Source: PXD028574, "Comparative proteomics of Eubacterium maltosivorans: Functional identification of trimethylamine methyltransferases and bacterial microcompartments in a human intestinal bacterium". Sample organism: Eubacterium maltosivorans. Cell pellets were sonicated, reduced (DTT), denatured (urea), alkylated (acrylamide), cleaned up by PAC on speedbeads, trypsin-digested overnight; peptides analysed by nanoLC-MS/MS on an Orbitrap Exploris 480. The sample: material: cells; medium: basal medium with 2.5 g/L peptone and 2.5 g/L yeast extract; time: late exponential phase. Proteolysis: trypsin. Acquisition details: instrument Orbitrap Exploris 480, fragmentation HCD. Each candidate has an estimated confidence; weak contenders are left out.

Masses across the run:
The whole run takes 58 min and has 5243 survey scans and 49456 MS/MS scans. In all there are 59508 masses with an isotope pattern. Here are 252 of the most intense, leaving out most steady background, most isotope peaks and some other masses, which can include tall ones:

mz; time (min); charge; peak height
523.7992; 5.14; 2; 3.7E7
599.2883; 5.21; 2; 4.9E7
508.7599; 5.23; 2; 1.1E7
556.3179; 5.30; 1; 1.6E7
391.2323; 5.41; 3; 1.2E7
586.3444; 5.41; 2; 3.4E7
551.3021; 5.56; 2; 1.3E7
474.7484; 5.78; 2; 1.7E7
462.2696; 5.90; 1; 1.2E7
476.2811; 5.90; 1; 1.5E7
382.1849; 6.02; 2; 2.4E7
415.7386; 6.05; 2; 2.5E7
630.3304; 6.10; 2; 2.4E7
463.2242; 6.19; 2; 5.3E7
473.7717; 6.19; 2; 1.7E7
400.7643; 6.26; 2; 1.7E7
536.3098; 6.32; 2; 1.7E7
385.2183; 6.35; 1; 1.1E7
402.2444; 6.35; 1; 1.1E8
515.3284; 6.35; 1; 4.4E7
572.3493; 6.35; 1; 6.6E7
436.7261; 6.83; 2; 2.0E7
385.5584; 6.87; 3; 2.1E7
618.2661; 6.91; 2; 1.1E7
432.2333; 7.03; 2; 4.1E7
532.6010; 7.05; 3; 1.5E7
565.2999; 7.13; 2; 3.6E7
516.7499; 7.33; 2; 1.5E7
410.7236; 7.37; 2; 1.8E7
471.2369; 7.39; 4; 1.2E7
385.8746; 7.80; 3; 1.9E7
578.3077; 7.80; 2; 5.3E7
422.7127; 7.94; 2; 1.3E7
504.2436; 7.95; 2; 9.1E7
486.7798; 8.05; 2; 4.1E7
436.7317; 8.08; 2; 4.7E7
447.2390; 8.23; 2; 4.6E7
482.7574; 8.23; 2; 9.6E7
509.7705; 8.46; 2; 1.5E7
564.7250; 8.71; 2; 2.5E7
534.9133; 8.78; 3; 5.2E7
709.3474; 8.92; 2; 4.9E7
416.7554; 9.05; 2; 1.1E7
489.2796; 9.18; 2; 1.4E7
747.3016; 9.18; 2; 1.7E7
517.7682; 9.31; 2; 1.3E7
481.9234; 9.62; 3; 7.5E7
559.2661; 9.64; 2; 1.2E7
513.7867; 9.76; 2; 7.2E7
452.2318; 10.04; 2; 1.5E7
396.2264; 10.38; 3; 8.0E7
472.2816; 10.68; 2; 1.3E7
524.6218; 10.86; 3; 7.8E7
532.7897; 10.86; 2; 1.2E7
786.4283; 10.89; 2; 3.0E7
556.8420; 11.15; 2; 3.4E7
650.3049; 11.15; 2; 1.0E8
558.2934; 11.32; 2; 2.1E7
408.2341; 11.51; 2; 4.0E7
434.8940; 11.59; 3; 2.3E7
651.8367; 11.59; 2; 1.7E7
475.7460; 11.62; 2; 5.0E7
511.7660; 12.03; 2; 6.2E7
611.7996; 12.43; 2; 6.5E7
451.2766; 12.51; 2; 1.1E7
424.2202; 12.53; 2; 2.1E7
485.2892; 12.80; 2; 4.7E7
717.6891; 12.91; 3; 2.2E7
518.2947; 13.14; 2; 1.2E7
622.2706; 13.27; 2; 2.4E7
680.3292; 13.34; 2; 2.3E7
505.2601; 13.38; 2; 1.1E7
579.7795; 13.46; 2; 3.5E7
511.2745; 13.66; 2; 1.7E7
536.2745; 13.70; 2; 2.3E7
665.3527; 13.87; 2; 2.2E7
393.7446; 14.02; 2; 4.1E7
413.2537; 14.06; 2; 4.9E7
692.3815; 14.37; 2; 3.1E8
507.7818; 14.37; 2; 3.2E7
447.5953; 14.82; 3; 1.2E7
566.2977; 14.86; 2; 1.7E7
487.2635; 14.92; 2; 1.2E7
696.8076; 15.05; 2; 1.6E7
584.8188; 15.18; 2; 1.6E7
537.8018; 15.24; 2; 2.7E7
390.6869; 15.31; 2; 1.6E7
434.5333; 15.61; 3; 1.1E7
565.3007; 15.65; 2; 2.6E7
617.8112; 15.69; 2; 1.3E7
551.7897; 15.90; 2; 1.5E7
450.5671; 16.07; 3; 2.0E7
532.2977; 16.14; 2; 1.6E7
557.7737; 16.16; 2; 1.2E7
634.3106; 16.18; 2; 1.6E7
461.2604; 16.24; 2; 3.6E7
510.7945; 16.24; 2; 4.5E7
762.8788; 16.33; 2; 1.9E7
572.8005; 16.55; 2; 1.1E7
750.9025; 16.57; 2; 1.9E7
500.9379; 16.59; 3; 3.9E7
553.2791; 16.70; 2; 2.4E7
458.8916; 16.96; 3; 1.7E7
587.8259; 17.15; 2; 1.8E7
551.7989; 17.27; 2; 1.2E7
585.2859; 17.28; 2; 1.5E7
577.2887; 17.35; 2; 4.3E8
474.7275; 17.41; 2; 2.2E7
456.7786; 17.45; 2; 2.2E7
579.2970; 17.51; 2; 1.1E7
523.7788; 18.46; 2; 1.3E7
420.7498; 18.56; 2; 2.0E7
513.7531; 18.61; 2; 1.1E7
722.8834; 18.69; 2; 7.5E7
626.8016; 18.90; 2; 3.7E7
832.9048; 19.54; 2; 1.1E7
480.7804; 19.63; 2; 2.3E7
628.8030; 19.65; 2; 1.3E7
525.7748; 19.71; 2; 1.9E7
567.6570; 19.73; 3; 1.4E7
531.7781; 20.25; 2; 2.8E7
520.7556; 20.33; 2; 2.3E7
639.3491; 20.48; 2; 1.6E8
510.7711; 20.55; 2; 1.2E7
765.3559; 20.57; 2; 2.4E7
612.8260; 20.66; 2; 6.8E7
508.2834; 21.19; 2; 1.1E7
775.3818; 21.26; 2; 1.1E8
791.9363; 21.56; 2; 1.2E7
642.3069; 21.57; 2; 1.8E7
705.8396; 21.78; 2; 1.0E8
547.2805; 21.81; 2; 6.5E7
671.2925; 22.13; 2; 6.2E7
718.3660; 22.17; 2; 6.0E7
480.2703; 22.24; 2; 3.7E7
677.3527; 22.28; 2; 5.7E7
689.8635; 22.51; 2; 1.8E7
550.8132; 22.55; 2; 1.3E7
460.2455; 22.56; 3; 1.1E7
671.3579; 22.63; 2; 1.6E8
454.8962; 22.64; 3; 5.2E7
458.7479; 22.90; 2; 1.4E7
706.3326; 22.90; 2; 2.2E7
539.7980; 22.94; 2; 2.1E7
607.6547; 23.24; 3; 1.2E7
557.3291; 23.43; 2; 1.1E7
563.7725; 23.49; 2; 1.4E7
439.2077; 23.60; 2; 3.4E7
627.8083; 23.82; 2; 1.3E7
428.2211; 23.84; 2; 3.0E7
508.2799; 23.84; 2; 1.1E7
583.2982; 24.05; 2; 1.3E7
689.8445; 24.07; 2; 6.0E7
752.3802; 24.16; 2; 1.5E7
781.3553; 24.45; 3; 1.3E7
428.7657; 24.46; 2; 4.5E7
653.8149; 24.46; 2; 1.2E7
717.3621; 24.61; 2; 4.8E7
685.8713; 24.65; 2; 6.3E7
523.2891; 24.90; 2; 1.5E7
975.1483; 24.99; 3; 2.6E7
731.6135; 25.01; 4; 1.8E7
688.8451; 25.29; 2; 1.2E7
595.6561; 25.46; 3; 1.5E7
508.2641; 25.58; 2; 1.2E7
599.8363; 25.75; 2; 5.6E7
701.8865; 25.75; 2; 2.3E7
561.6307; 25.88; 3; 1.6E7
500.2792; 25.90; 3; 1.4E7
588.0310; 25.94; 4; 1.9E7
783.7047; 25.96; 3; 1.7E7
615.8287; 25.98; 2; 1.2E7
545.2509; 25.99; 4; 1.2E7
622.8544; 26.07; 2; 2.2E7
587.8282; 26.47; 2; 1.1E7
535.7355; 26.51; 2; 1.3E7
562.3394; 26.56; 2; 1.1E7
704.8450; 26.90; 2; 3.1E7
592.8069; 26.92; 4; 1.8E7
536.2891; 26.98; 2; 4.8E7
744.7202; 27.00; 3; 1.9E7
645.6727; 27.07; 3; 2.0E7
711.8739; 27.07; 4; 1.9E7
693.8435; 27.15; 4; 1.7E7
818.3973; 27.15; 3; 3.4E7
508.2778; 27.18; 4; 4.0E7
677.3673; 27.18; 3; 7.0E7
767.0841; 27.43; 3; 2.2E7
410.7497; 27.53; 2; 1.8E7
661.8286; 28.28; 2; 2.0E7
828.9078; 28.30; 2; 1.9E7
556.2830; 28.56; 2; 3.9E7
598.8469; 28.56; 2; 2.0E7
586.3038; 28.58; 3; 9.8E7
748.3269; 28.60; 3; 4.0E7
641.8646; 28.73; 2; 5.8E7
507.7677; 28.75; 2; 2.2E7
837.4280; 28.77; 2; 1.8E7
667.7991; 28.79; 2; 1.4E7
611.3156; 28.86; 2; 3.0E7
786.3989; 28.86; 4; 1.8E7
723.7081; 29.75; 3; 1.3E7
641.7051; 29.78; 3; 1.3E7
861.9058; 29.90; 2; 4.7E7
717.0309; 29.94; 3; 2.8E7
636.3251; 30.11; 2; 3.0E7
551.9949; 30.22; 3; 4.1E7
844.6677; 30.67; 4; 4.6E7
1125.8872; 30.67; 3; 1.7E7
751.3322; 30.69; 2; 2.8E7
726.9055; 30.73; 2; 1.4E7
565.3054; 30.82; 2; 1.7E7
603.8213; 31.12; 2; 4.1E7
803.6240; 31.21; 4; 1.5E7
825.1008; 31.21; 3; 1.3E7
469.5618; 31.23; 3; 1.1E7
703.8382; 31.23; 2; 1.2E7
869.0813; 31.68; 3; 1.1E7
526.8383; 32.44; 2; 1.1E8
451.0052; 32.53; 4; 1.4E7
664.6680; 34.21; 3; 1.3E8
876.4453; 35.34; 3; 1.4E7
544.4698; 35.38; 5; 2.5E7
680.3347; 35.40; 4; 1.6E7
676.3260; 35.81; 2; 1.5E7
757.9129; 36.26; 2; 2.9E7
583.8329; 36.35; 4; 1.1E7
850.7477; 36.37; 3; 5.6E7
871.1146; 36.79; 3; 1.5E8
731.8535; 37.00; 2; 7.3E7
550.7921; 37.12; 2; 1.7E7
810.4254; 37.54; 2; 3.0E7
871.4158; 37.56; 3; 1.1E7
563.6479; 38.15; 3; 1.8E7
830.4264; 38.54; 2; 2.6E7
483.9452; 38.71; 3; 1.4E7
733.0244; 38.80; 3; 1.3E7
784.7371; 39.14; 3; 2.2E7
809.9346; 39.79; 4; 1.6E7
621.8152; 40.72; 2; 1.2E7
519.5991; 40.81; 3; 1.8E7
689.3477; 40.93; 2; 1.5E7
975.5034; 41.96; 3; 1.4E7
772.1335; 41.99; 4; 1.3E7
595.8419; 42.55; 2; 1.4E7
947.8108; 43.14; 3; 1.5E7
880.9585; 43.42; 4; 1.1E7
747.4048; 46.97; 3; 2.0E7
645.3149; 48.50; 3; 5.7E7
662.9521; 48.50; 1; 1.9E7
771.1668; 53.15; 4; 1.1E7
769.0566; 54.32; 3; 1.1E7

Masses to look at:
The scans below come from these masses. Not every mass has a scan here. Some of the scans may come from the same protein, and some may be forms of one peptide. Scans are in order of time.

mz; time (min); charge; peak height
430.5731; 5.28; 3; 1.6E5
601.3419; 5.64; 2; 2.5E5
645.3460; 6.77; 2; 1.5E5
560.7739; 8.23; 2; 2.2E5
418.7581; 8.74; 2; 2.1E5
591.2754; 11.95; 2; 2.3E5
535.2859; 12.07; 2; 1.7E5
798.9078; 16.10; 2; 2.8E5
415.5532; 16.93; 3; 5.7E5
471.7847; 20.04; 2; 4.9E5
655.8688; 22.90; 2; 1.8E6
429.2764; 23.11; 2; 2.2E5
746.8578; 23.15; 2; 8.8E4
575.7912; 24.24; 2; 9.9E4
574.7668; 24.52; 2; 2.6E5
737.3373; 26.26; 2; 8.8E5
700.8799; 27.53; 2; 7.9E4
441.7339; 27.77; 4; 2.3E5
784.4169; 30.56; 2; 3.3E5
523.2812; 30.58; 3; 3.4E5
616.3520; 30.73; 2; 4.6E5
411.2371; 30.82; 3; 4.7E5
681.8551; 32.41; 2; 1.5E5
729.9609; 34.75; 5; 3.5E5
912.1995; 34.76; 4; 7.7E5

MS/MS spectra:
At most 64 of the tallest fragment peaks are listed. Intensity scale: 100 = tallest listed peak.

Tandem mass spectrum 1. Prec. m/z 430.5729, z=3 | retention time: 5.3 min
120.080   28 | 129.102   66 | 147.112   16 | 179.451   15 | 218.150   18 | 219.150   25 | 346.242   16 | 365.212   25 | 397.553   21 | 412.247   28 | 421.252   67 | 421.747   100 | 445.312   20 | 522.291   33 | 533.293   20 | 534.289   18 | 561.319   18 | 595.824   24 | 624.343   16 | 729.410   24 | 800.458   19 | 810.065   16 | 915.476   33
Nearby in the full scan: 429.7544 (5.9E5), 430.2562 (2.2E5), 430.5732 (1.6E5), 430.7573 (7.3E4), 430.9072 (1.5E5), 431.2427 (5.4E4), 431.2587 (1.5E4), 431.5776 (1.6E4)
Peaks accounted for:
120.080  imm(F)
129.102  y1-H2O
147.112  y1
219.150  a2
365.212  y6++
397.553  y10+++
522.291  y9++
533.293  y4
595.824  y10++
729.410  y6
800.458  y7
915.476  y8
Candidate sequences:
#1 VFKDAPVEKEK	almost certain
Source protein: Nitroreductase family protein (CPZ25_002615, A0A4P9C4L3)

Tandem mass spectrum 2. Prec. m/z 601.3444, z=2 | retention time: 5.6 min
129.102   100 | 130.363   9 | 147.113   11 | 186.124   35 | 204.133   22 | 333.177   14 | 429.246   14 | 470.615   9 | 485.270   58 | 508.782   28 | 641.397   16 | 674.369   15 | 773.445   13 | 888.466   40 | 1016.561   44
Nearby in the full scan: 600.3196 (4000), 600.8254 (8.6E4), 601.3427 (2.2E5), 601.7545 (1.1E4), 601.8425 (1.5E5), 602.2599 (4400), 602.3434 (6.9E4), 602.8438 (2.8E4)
Peaks accounted for:
129.102  y1-H2O
147.113  y1
186.124  b2
204.133  y2
333.177  y3
429.246  b4
508.782  y9++
641.397  b6
674.369  y6
773.445  y7
888.466  y8
1016.561  y9
Candidate sequences:
#1 GKKDVIEVEGK	almost certain
Source protein: Translation initiation factor IF-1 (infA, A0A4V1GM16)

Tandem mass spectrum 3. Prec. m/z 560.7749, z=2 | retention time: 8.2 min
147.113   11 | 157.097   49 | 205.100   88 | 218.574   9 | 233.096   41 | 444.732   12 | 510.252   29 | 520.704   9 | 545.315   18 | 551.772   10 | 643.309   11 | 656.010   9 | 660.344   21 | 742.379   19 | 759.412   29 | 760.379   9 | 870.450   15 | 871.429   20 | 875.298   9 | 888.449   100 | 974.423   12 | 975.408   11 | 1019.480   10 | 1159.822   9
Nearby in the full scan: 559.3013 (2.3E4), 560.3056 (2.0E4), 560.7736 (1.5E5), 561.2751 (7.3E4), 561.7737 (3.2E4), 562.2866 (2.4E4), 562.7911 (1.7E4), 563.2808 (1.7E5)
Peaks accounted for:
147.113  y1
205.100  a2
233.096  b2
444.732  y7++
510.252  y8++
551.772  p-H2O++
870.450  y7-H2O
871.429  y7-NH3
888.449  y7
Candidate sequences:
#1 TMNFLTEHK	about even
Source protein: Endonuclease (CPZ25_002545, A0A4P9C4K0), if the peptide is right

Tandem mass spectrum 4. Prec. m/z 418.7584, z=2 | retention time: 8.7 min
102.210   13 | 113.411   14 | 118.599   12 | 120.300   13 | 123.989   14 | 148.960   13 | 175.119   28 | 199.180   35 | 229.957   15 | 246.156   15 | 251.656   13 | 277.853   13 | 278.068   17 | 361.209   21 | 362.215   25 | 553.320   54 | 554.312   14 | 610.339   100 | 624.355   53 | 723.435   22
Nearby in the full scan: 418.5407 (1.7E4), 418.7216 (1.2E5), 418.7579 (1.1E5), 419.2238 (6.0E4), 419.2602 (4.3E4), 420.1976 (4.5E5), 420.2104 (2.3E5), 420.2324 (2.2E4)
Peaks accounted for:
175.119  y1
199.180  a2
362.215  y7++
553.320  y5
610.339  y6
723.435  y7
Candidate sequences:
#1 ILGAHGIR	highly likely
Source protein: Ribosome maturation factor RimM (rimM, A0A4P9CCV9)

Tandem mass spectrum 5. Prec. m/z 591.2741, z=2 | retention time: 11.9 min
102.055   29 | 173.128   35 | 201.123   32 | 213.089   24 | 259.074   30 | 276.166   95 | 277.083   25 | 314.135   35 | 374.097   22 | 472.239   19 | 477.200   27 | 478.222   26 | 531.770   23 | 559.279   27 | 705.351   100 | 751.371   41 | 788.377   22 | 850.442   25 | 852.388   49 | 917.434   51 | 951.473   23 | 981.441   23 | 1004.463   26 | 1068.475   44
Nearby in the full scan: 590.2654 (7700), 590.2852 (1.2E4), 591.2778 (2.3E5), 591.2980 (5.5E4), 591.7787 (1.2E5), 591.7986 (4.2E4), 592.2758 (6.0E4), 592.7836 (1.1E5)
Peaks accounted for:
102.055  imm(E)
173.128  a2
201.123  b2
259.074  int EM(+15.99)-H2O
276.166  y2
277.083  int EM(+15.99)
477.200  b4
478.222  y4
559.279  p-CH4SO++
705.351  y6
852.388  y7
917.434  y8-CH4SO
981.441  y8
1004.463  y9-CH4SO
Candidate sequences:
#1 LSEM(+15.99)INSDTR	almost certain
Source protein: Type I-B CRISPR-associated protein Cas8b/Csh1 (CPZ25_013985, A0A4P9CAB0)

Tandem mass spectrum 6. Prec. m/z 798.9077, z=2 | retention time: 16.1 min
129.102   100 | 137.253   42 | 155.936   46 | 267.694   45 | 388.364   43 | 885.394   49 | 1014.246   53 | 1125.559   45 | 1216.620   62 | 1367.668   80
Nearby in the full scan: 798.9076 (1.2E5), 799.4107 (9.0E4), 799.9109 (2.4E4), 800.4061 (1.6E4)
Peaks accounted for:
129.102  y1-H2O
1125.559  y10
1216.620  b11
1367.668  y12
Candidate sequences:
#1 KTLEQLSETDAYAK	about even
Source protein: Nitroreductase family protein (CPZ25_002615, A0A4P9C4L3), if the peptide is right

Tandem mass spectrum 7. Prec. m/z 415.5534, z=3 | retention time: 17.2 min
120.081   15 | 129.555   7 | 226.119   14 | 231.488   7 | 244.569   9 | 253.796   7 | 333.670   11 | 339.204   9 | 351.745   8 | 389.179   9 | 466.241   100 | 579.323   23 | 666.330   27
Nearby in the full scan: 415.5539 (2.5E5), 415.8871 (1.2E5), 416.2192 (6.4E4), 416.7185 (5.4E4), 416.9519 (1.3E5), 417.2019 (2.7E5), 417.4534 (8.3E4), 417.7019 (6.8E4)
Peaks accounted for:
226.119  int PQ
333.670  y5++
339.204  int LPQ
389.179  int PQY
466.241  b4
579.323  b5
666.330  y5
Candidate sequences:
#1 RPPDLPQYMK	about even
Source protein: Type 1 glutamine amidotransferase (CPZ25_011030, A0A4P9C8I1), if the peptide is right

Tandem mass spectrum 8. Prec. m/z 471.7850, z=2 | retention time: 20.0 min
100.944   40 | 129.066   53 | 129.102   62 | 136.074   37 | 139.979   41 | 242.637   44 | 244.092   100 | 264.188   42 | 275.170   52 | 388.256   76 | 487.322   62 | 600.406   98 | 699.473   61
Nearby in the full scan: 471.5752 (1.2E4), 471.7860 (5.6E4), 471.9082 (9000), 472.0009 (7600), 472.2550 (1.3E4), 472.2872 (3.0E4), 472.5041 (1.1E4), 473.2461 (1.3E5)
Peaks accounted for:
129.066  b2
129.102  y1-H2O
244.092  b3
275.170  y3
388.256  y4
487.322  y5
600.406  y6
699.473  y7
Candidate sequences:
#1 AGDVLVLAGK	almost certain
Source protein: UDP-N-acetylmuramoyl-L-alanyl-D-glutamate--L-lysine ligase (murE, A0A4P9CAJ1)

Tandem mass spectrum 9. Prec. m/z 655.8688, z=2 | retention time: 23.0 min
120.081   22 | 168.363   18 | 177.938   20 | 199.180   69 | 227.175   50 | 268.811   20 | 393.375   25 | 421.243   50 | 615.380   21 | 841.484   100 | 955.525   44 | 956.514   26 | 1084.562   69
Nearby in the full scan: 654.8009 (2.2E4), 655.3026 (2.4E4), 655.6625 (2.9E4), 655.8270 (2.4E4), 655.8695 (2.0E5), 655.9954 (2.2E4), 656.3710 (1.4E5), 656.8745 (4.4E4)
Peaks accounted for:
199.180  a2
227.175  b2
421.243  y7++
615.380  y5
841.484  y7
955.525  y8
1084.562  y9
Candidate sequences:
#1 ILENPEIVEVR	highly likely
Source protein: UDP-N-acetylmuramoyl-L-alanyl-D-glutamate--L-lysine ligase (murE, A0A4P9CAJ1)

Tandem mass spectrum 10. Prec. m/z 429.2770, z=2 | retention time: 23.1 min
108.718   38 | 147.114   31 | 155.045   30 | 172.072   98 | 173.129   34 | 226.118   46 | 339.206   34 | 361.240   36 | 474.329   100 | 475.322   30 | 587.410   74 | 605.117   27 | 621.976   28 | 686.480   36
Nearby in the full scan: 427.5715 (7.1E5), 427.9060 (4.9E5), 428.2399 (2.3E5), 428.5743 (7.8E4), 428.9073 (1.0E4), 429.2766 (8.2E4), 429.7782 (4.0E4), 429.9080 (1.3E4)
Peaks accounted for:
147.114  y1
155.045  b2-NH3
172.072  b2
361.240  y3
474.329  y4
587.410  y5
686.480  y6
Candidate sequences:
#1 GNVLLTLK	almost certain
Source protein: Ribosome maturation factor RimM (rimM, A0A4P9CCV9)

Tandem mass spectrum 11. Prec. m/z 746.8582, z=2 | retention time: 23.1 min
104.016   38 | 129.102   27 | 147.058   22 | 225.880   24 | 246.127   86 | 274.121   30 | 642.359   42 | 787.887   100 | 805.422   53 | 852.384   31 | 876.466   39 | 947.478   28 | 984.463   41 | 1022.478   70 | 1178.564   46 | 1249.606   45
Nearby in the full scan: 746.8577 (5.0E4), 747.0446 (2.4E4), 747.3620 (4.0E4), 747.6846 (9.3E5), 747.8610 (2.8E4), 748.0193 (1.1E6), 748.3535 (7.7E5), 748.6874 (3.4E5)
Peaks accounted for:
274.121  int MAA
642.359  y6
805.422  y7
876.466  y8
947.478  y9
Candidate sequences:
#1 LEGDMAAYGAPEIR	highly likely
Source protein: AmmeMemoRadiSam system protein A (CPZ25_012385, A0A4P9CB90)

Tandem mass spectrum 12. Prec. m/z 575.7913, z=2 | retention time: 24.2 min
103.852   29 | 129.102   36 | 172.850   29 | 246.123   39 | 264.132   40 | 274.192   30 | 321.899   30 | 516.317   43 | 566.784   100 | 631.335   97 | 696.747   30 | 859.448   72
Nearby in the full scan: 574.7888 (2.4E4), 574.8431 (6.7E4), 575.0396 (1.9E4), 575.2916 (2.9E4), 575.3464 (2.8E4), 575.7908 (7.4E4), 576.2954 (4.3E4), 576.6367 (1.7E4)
Peaks accounted for:
264.132  a2
274.192  y2
516.317  y4
566.784  p-H2O++
631.335  y5
859.448  y7
Candidate sequences:
#1 QYDLDIEVR	almost certain
Source protein: Uncharacterized protein (CPZ25_000975, A0A4P9C3J0)

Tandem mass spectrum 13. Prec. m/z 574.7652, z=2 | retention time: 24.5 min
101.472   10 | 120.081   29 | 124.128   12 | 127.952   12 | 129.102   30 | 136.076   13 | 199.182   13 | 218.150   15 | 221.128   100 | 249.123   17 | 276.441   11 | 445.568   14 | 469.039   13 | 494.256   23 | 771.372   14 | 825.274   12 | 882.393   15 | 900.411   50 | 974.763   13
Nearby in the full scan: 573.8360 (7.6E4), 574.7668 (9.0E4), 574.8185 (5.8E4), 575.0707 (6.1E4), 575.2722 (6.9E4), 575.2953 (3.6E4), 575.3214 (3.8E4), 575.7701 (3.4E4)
Peaks accounted for:
120.081  imm(F)
129.102  y1-H2O
136.076  imm(Y)
218.150  y2
221.128  a2
249.123  b2
494.256  y4
771.372  y6
882.393  y7-H2O
900.411  y7
Candidate sequences:
#1 TFENYFEAK	almost certain
Source protein: UDP-N-acetylmuramoyl-L-alanyl-D-glutamate--L-lysine ligase (murE, A0A4P9CAJ1)

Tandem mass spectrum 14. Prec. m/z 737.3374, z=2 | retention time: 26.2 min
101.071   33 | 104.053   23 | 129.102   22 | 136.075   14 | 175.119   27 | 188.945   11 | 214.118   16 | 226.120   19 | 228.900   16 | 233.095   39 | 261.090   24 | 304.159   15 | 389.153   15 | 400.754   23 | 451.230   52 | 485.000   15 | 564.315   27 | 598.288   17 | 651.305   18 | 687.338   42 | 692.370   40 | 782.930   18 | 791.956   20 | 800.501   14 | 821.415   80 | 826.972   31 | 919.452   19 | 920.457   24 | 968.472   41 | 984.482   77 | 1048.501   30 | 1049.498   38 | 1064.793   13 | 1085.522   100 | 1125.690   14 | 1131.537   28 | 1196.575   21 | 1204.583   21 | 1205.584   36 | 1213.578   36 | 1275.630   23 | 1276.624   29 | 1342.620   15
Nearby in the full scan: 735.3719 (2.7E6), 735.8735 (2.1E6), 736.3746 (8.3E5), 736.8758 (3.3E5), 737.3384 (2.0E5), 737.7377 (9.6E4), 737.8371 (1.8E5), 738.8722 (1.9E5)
Peaks accounted for:
101.071  imm(Q)
104.053  imm(M)
136.075  imm(Y)
175.119  y1
233.095  a2
261.090  b2
304.159  y2
389.153  b3
451.230  y3
564.315  y4
598.288  y9-H2O++
692.370  y5
821.415  y6
984.482  y7
1085.522  y8
1196.575  y9-NH3
1213.578  y9
1342.620  y10
Candidate sequences:
#1 MEQTYEQIFER	almost certain
Source protein: Type I-B CRISPR-associated protein Cas8b/Csh1 (CPZ25_013985, A0A4P9CAB0)

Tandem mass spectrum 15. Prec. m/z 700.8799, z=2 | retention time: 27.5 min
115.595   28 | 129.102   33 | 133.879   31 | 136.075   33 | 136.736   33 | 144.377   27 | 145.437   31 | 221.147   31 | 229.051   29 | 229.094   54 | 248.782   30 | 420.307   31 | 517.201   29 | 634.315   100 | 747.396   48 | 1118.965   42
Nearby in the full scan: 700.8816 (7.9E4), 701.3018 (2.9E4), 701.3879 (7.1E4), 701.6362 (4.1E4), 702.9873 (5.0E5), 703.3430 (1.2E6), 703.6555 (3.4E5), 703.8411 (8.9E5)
Peaks accounted for:
129.102  y1-H2O
229.094  b3
634.315  y5
747.396  y6
Candidate sequences:
#1 NGGVNVIIPENFK	highly likely
Source protein: Uncharacterized protein (CPZ25_000975, A0A4P9C3J0)

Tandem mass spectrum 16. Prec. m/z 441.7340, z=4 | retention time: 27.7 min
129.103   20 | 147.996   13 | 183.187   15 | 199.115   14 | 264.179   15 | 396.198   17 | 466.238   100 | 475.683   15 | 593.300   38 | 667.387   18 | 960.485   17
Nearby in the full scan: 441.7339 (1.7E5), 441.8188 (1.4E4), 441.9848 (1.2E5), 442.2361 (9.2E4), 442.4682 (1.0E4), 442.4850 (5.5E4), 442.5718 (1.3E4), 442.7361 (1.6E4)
Peaks accounted for:
129.103  y1-H2O
466.238  b4
593.300  y9++
960.485  y7
Candidate sequences:
#1 RPPDLPQYMKDYIK	about even
Source protein: Type 1 glutamine amidotransferase (CPZ25_011030, A0A4P9C8I1), if the peptide is right

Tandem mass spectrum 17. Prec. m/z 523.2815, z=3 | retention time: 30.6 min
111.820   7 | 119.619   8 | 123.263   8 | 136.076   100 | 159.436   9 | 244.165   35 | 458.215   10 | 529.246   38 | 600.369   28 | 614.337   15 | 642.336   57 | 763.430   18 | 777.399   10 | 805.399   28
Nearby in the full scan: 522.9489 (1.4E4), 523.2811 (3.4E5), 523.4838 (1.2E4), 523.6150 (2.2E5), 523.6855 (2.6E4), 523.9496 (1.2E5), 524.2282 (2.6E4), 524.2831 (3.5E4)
Peaks accounted for:
136.076  imm(Y)
244.165  y2
458.215  b3
529.246  b4
600.369  y6
614.337  a5
642.336  b5
763.430  y7
777.399  a6
805.399  b6
Candidate sequences:
#1 RWDAIYYAATLPK	almost certain
Source protein: UDP-N-acetylmuramoyl-L-alanyl-D-glutamate--L-lysine ligase (murE, A0A4P9CAJ1)

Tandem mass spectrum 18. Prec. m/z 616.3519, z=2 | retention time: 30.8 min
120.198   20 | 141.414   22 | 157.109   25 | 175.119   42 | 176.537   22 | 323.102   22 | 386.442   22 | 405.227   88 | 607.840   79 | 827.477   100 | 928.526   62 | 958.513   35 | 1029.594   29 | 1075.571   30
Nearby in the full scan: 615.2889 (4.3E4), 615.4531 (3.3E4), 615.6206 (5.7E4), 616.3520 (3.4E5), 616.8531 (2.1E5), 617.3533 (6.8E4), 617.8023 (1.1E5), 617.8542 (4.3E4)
Peaks accounted for:
157.109  y1-H2O
175.119  y1
405.227  y3
607.840  p-NH3++
827.477  b7
928.526  y8
958.513  b8
Candidate sequences:
#1 RFPVVLDMVR	highly likely
Source protein: Type 1 glutamine amidotransferase (CPZ25_011030, A0A4P9C8I1)

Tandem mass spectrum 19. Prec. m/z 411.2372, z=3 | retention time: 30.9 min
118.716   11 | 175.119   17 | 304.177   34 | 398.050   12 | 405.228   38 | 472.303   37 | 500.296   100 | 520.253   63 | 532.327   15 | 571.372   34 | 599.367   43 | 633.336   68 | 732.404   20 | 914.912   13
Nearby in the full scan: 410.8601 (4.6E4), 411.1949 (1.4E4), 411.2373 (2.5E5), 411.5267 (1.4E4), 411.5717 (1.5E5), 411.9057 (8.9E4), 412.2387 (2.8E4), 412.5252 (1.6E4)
Peaks accounted for:
175.119  y1
304.177  b2
405.228  y3
472.303  a4
500.296  b4
520.253  y4
571.372  a5
599.367  b5
633.336  y5
732.404  y6
Candidate sequences:
#1 RFPVVLDMVR	almost certain
Source protein: Type 1 glutamine amidotransferase (CPZ25_011030, A0A4P9C8I1)

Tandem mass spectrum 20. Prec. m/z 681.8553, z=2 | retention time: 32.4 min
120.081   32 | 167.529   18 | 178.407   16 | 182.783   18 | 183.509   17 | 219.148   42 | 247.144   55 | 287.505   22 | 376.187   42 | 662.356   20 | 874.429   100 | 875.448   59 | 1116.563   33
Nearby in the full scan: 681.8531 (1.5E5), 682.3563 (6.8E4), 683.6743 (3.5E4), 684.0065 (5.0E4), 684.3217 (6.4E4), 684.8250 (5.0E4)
Peaks accounted for:
120.081  imm(F)
219.148  a2
247.144  b2
376.187  b3
662.356  y5
874.429  y7
1116.563  y9
Candidate sequences:
#1 VFELPDNIRPY	highly likely
Source protein: Nitroreductase family protein (CPZ25_002615, A0A4P9C4L3)

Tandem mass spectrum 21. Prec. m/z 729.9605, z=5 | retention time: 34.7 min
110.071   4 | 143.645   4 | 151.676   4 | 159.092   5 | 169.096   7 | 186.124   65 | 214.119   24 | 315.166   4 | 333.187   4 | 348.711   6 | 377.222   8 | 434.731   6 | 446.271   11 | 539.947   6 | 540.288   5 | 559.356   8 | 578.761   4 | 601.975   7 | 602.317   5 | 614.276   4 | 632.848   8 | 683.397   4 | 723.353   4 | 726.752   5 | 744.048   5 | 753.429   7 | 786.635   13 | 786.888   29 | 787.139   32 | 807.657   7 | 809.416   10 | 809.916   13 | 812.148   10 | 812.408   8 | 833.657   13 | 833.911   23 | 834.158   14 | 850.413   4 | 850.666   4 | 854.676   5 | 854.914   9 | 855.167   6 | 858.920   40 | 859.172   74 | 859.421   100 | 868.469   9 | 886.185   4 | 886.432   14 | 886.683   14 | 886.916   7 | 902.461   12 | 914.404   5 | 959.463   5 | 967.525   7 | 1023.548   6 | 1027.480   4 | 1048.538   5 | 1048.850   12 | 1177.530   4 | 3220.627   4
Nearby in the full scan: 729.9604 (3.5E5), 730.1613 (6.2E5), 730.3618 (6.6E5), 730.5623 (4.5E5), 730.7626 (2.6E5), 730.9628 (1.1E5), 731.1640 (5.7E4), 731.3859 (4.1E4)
Peaks accounted for:
110.071  imm(H)
159.092  imm(W)
186.124  a2
214.119  b2
315.166  b3
333.187  y3
348.711  y6++
377.222  y7++
434.731  y8++
446.271  y4
539.947  y15+++
559.356  y5
601.975  y16+++
632.848  y12++
744.048  y21+++
753.429  y7
809.416  y15++
809.916  y15++ isotope
868.469  y8
902.461  y16++
959.463  y26+++
967.525  y9
Candidate sequences:
#1 NVTSTPGIRDDMENAGAIWHDTPSIVDGHIISAR	highly likely
Source protein: Type 1 glutamine amidotransferase (CPZ25_011030, A0A4P9C8I1)

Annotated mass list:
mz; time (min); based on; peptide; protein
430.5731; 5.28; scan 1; VFKDAPVEKEK; Nitroreductase family protein (A0A4P9C4L3)
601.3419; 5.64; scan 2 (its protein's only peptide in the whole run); GKKDVIEVEGK; infA (rests on one peptide)
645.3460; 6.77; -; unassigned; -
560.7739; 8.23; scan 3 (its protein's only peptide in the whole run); TMNFLTEHK (uncertain); Endonuclease (A0A4P9C4K0), if the peptide is right (rests on one peptide)
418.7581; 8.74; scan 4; ILGAHGIR; rimM
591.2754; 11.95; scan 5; LSEM(+15.99)INSDTR; Type I-B CRISPR-associated protein Cas8b/Csh1 (A0A4P9CAB0)
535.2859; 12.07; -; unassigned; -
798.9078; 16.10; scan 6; KTLEQLSETDAYAK (uncertain); Nitroreductase family protein (A0A4P9C4L3), if the peptide is right
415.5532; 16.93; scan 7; RPPDLPQYMK (uncertain); Type 1 glutamine amidotransferase (A0A4P9C8I1), if the peptide is right
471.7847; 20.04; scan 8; AGDVLVLAGK; murE
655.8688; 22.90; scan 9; ILENPEIVEVR; murE
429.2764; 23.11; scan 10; GNVLLTLK; rimM
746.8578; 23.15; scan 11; LEGDMAAYGAPEIR; AmmeMemoRadiSam system protein A (A0A4P9CB90)
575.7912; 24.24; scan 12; QYDLDIEVR; Uncharacterized protein (A0A4P9C3J0)
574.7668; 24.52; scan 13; TFENYFEAK; murE
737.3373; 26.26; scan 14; MEQTYEQIFER; Type I-B CRISPR-associated protein Cas8b/Csh1 (A0A4P9CAB0)
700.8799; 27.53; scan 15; NGGVNVIIPENFK; Uncharacterized protein (A0A4P9C3J0)
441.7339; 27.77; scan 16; RPPDLPQYMKDYIK (uncertain); Type 1 glutamine amidotransferase (A0A4P9C8I1), if the peptide is right
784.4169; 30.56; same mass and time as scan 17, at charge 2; RWDAIYYAATLPK; murE
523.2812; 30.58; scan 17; RWDAIYYAATLPK; murE
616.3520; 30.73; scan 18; RFPVVLDMVR; Type 1 glutamine amidotransferase (A0A4P9C8I1)
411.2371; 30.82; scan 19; RFPVVLDMVR; Type 1 glutamine amidotransferase (A0A4P9C8I1)
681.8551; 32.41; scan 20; VFELPDNIRPY; Nitroreductase family protein (A0A4P9C4L3)
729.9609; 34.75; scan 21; NVTSTPGIRDDMENAGAIWHDTPSIVDGHIISAR; Type 1 glutamine amidotransferase (A0A4P9C8I1)
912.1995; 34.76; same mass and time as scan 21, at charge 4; NVTSTPGIRDDMENAGAIWHDTPSIVDGHIISAR; Type 1 glutamine amidotransferase (A0A4P9C8I1)

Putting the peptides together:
- Scans 1 and 20: 2 peptides of Nitroreductase family protein (CPZ25_002615, A0A4P9C4L3). These scans cover residues 12-22 and 128-138 of its 169 residues. Scan 6 may belong here too.
- Scans 4 and 10: 2 peptides of Ribosome maturation factor RimM (rimM, A0A4P9CCV9). These scans cover residues 12-19 and 61-68 of its 172 residues.
- Scans 5 and 14: 2 peptides of Type I-B CRISPR-associated protein Cas8b/Csh1 (CPZ25_013985, A0A4P9CAB0). These scans cover residues 446-466 of its 579 residues.
- Scans 8, 9, 13 and 17: 4 peptides of UDP-N-acetylmuramoyl-L-alanyl-D-glutamate--L-lysine ligase (murE, A0A4P9CAJ1). These scans cover residues 11-21, 219-227 and 444-466 of its 498 residues.
- Scans 12 and 15: 2 peptides of Uncharacterized protein (CPZ25_000975, A0A4P9C3J0). These scans cover residues 86-107 of its 173 residues.
- Scans 18, 19 and 21: 2 peptides of Type 1 glutamine amidotransferase (CPZ25_011030, A0A4P9C8I1). These scans cover residues 82-91 and 120-153 of its 171 residues. Scans 7 and 16 may belong here too.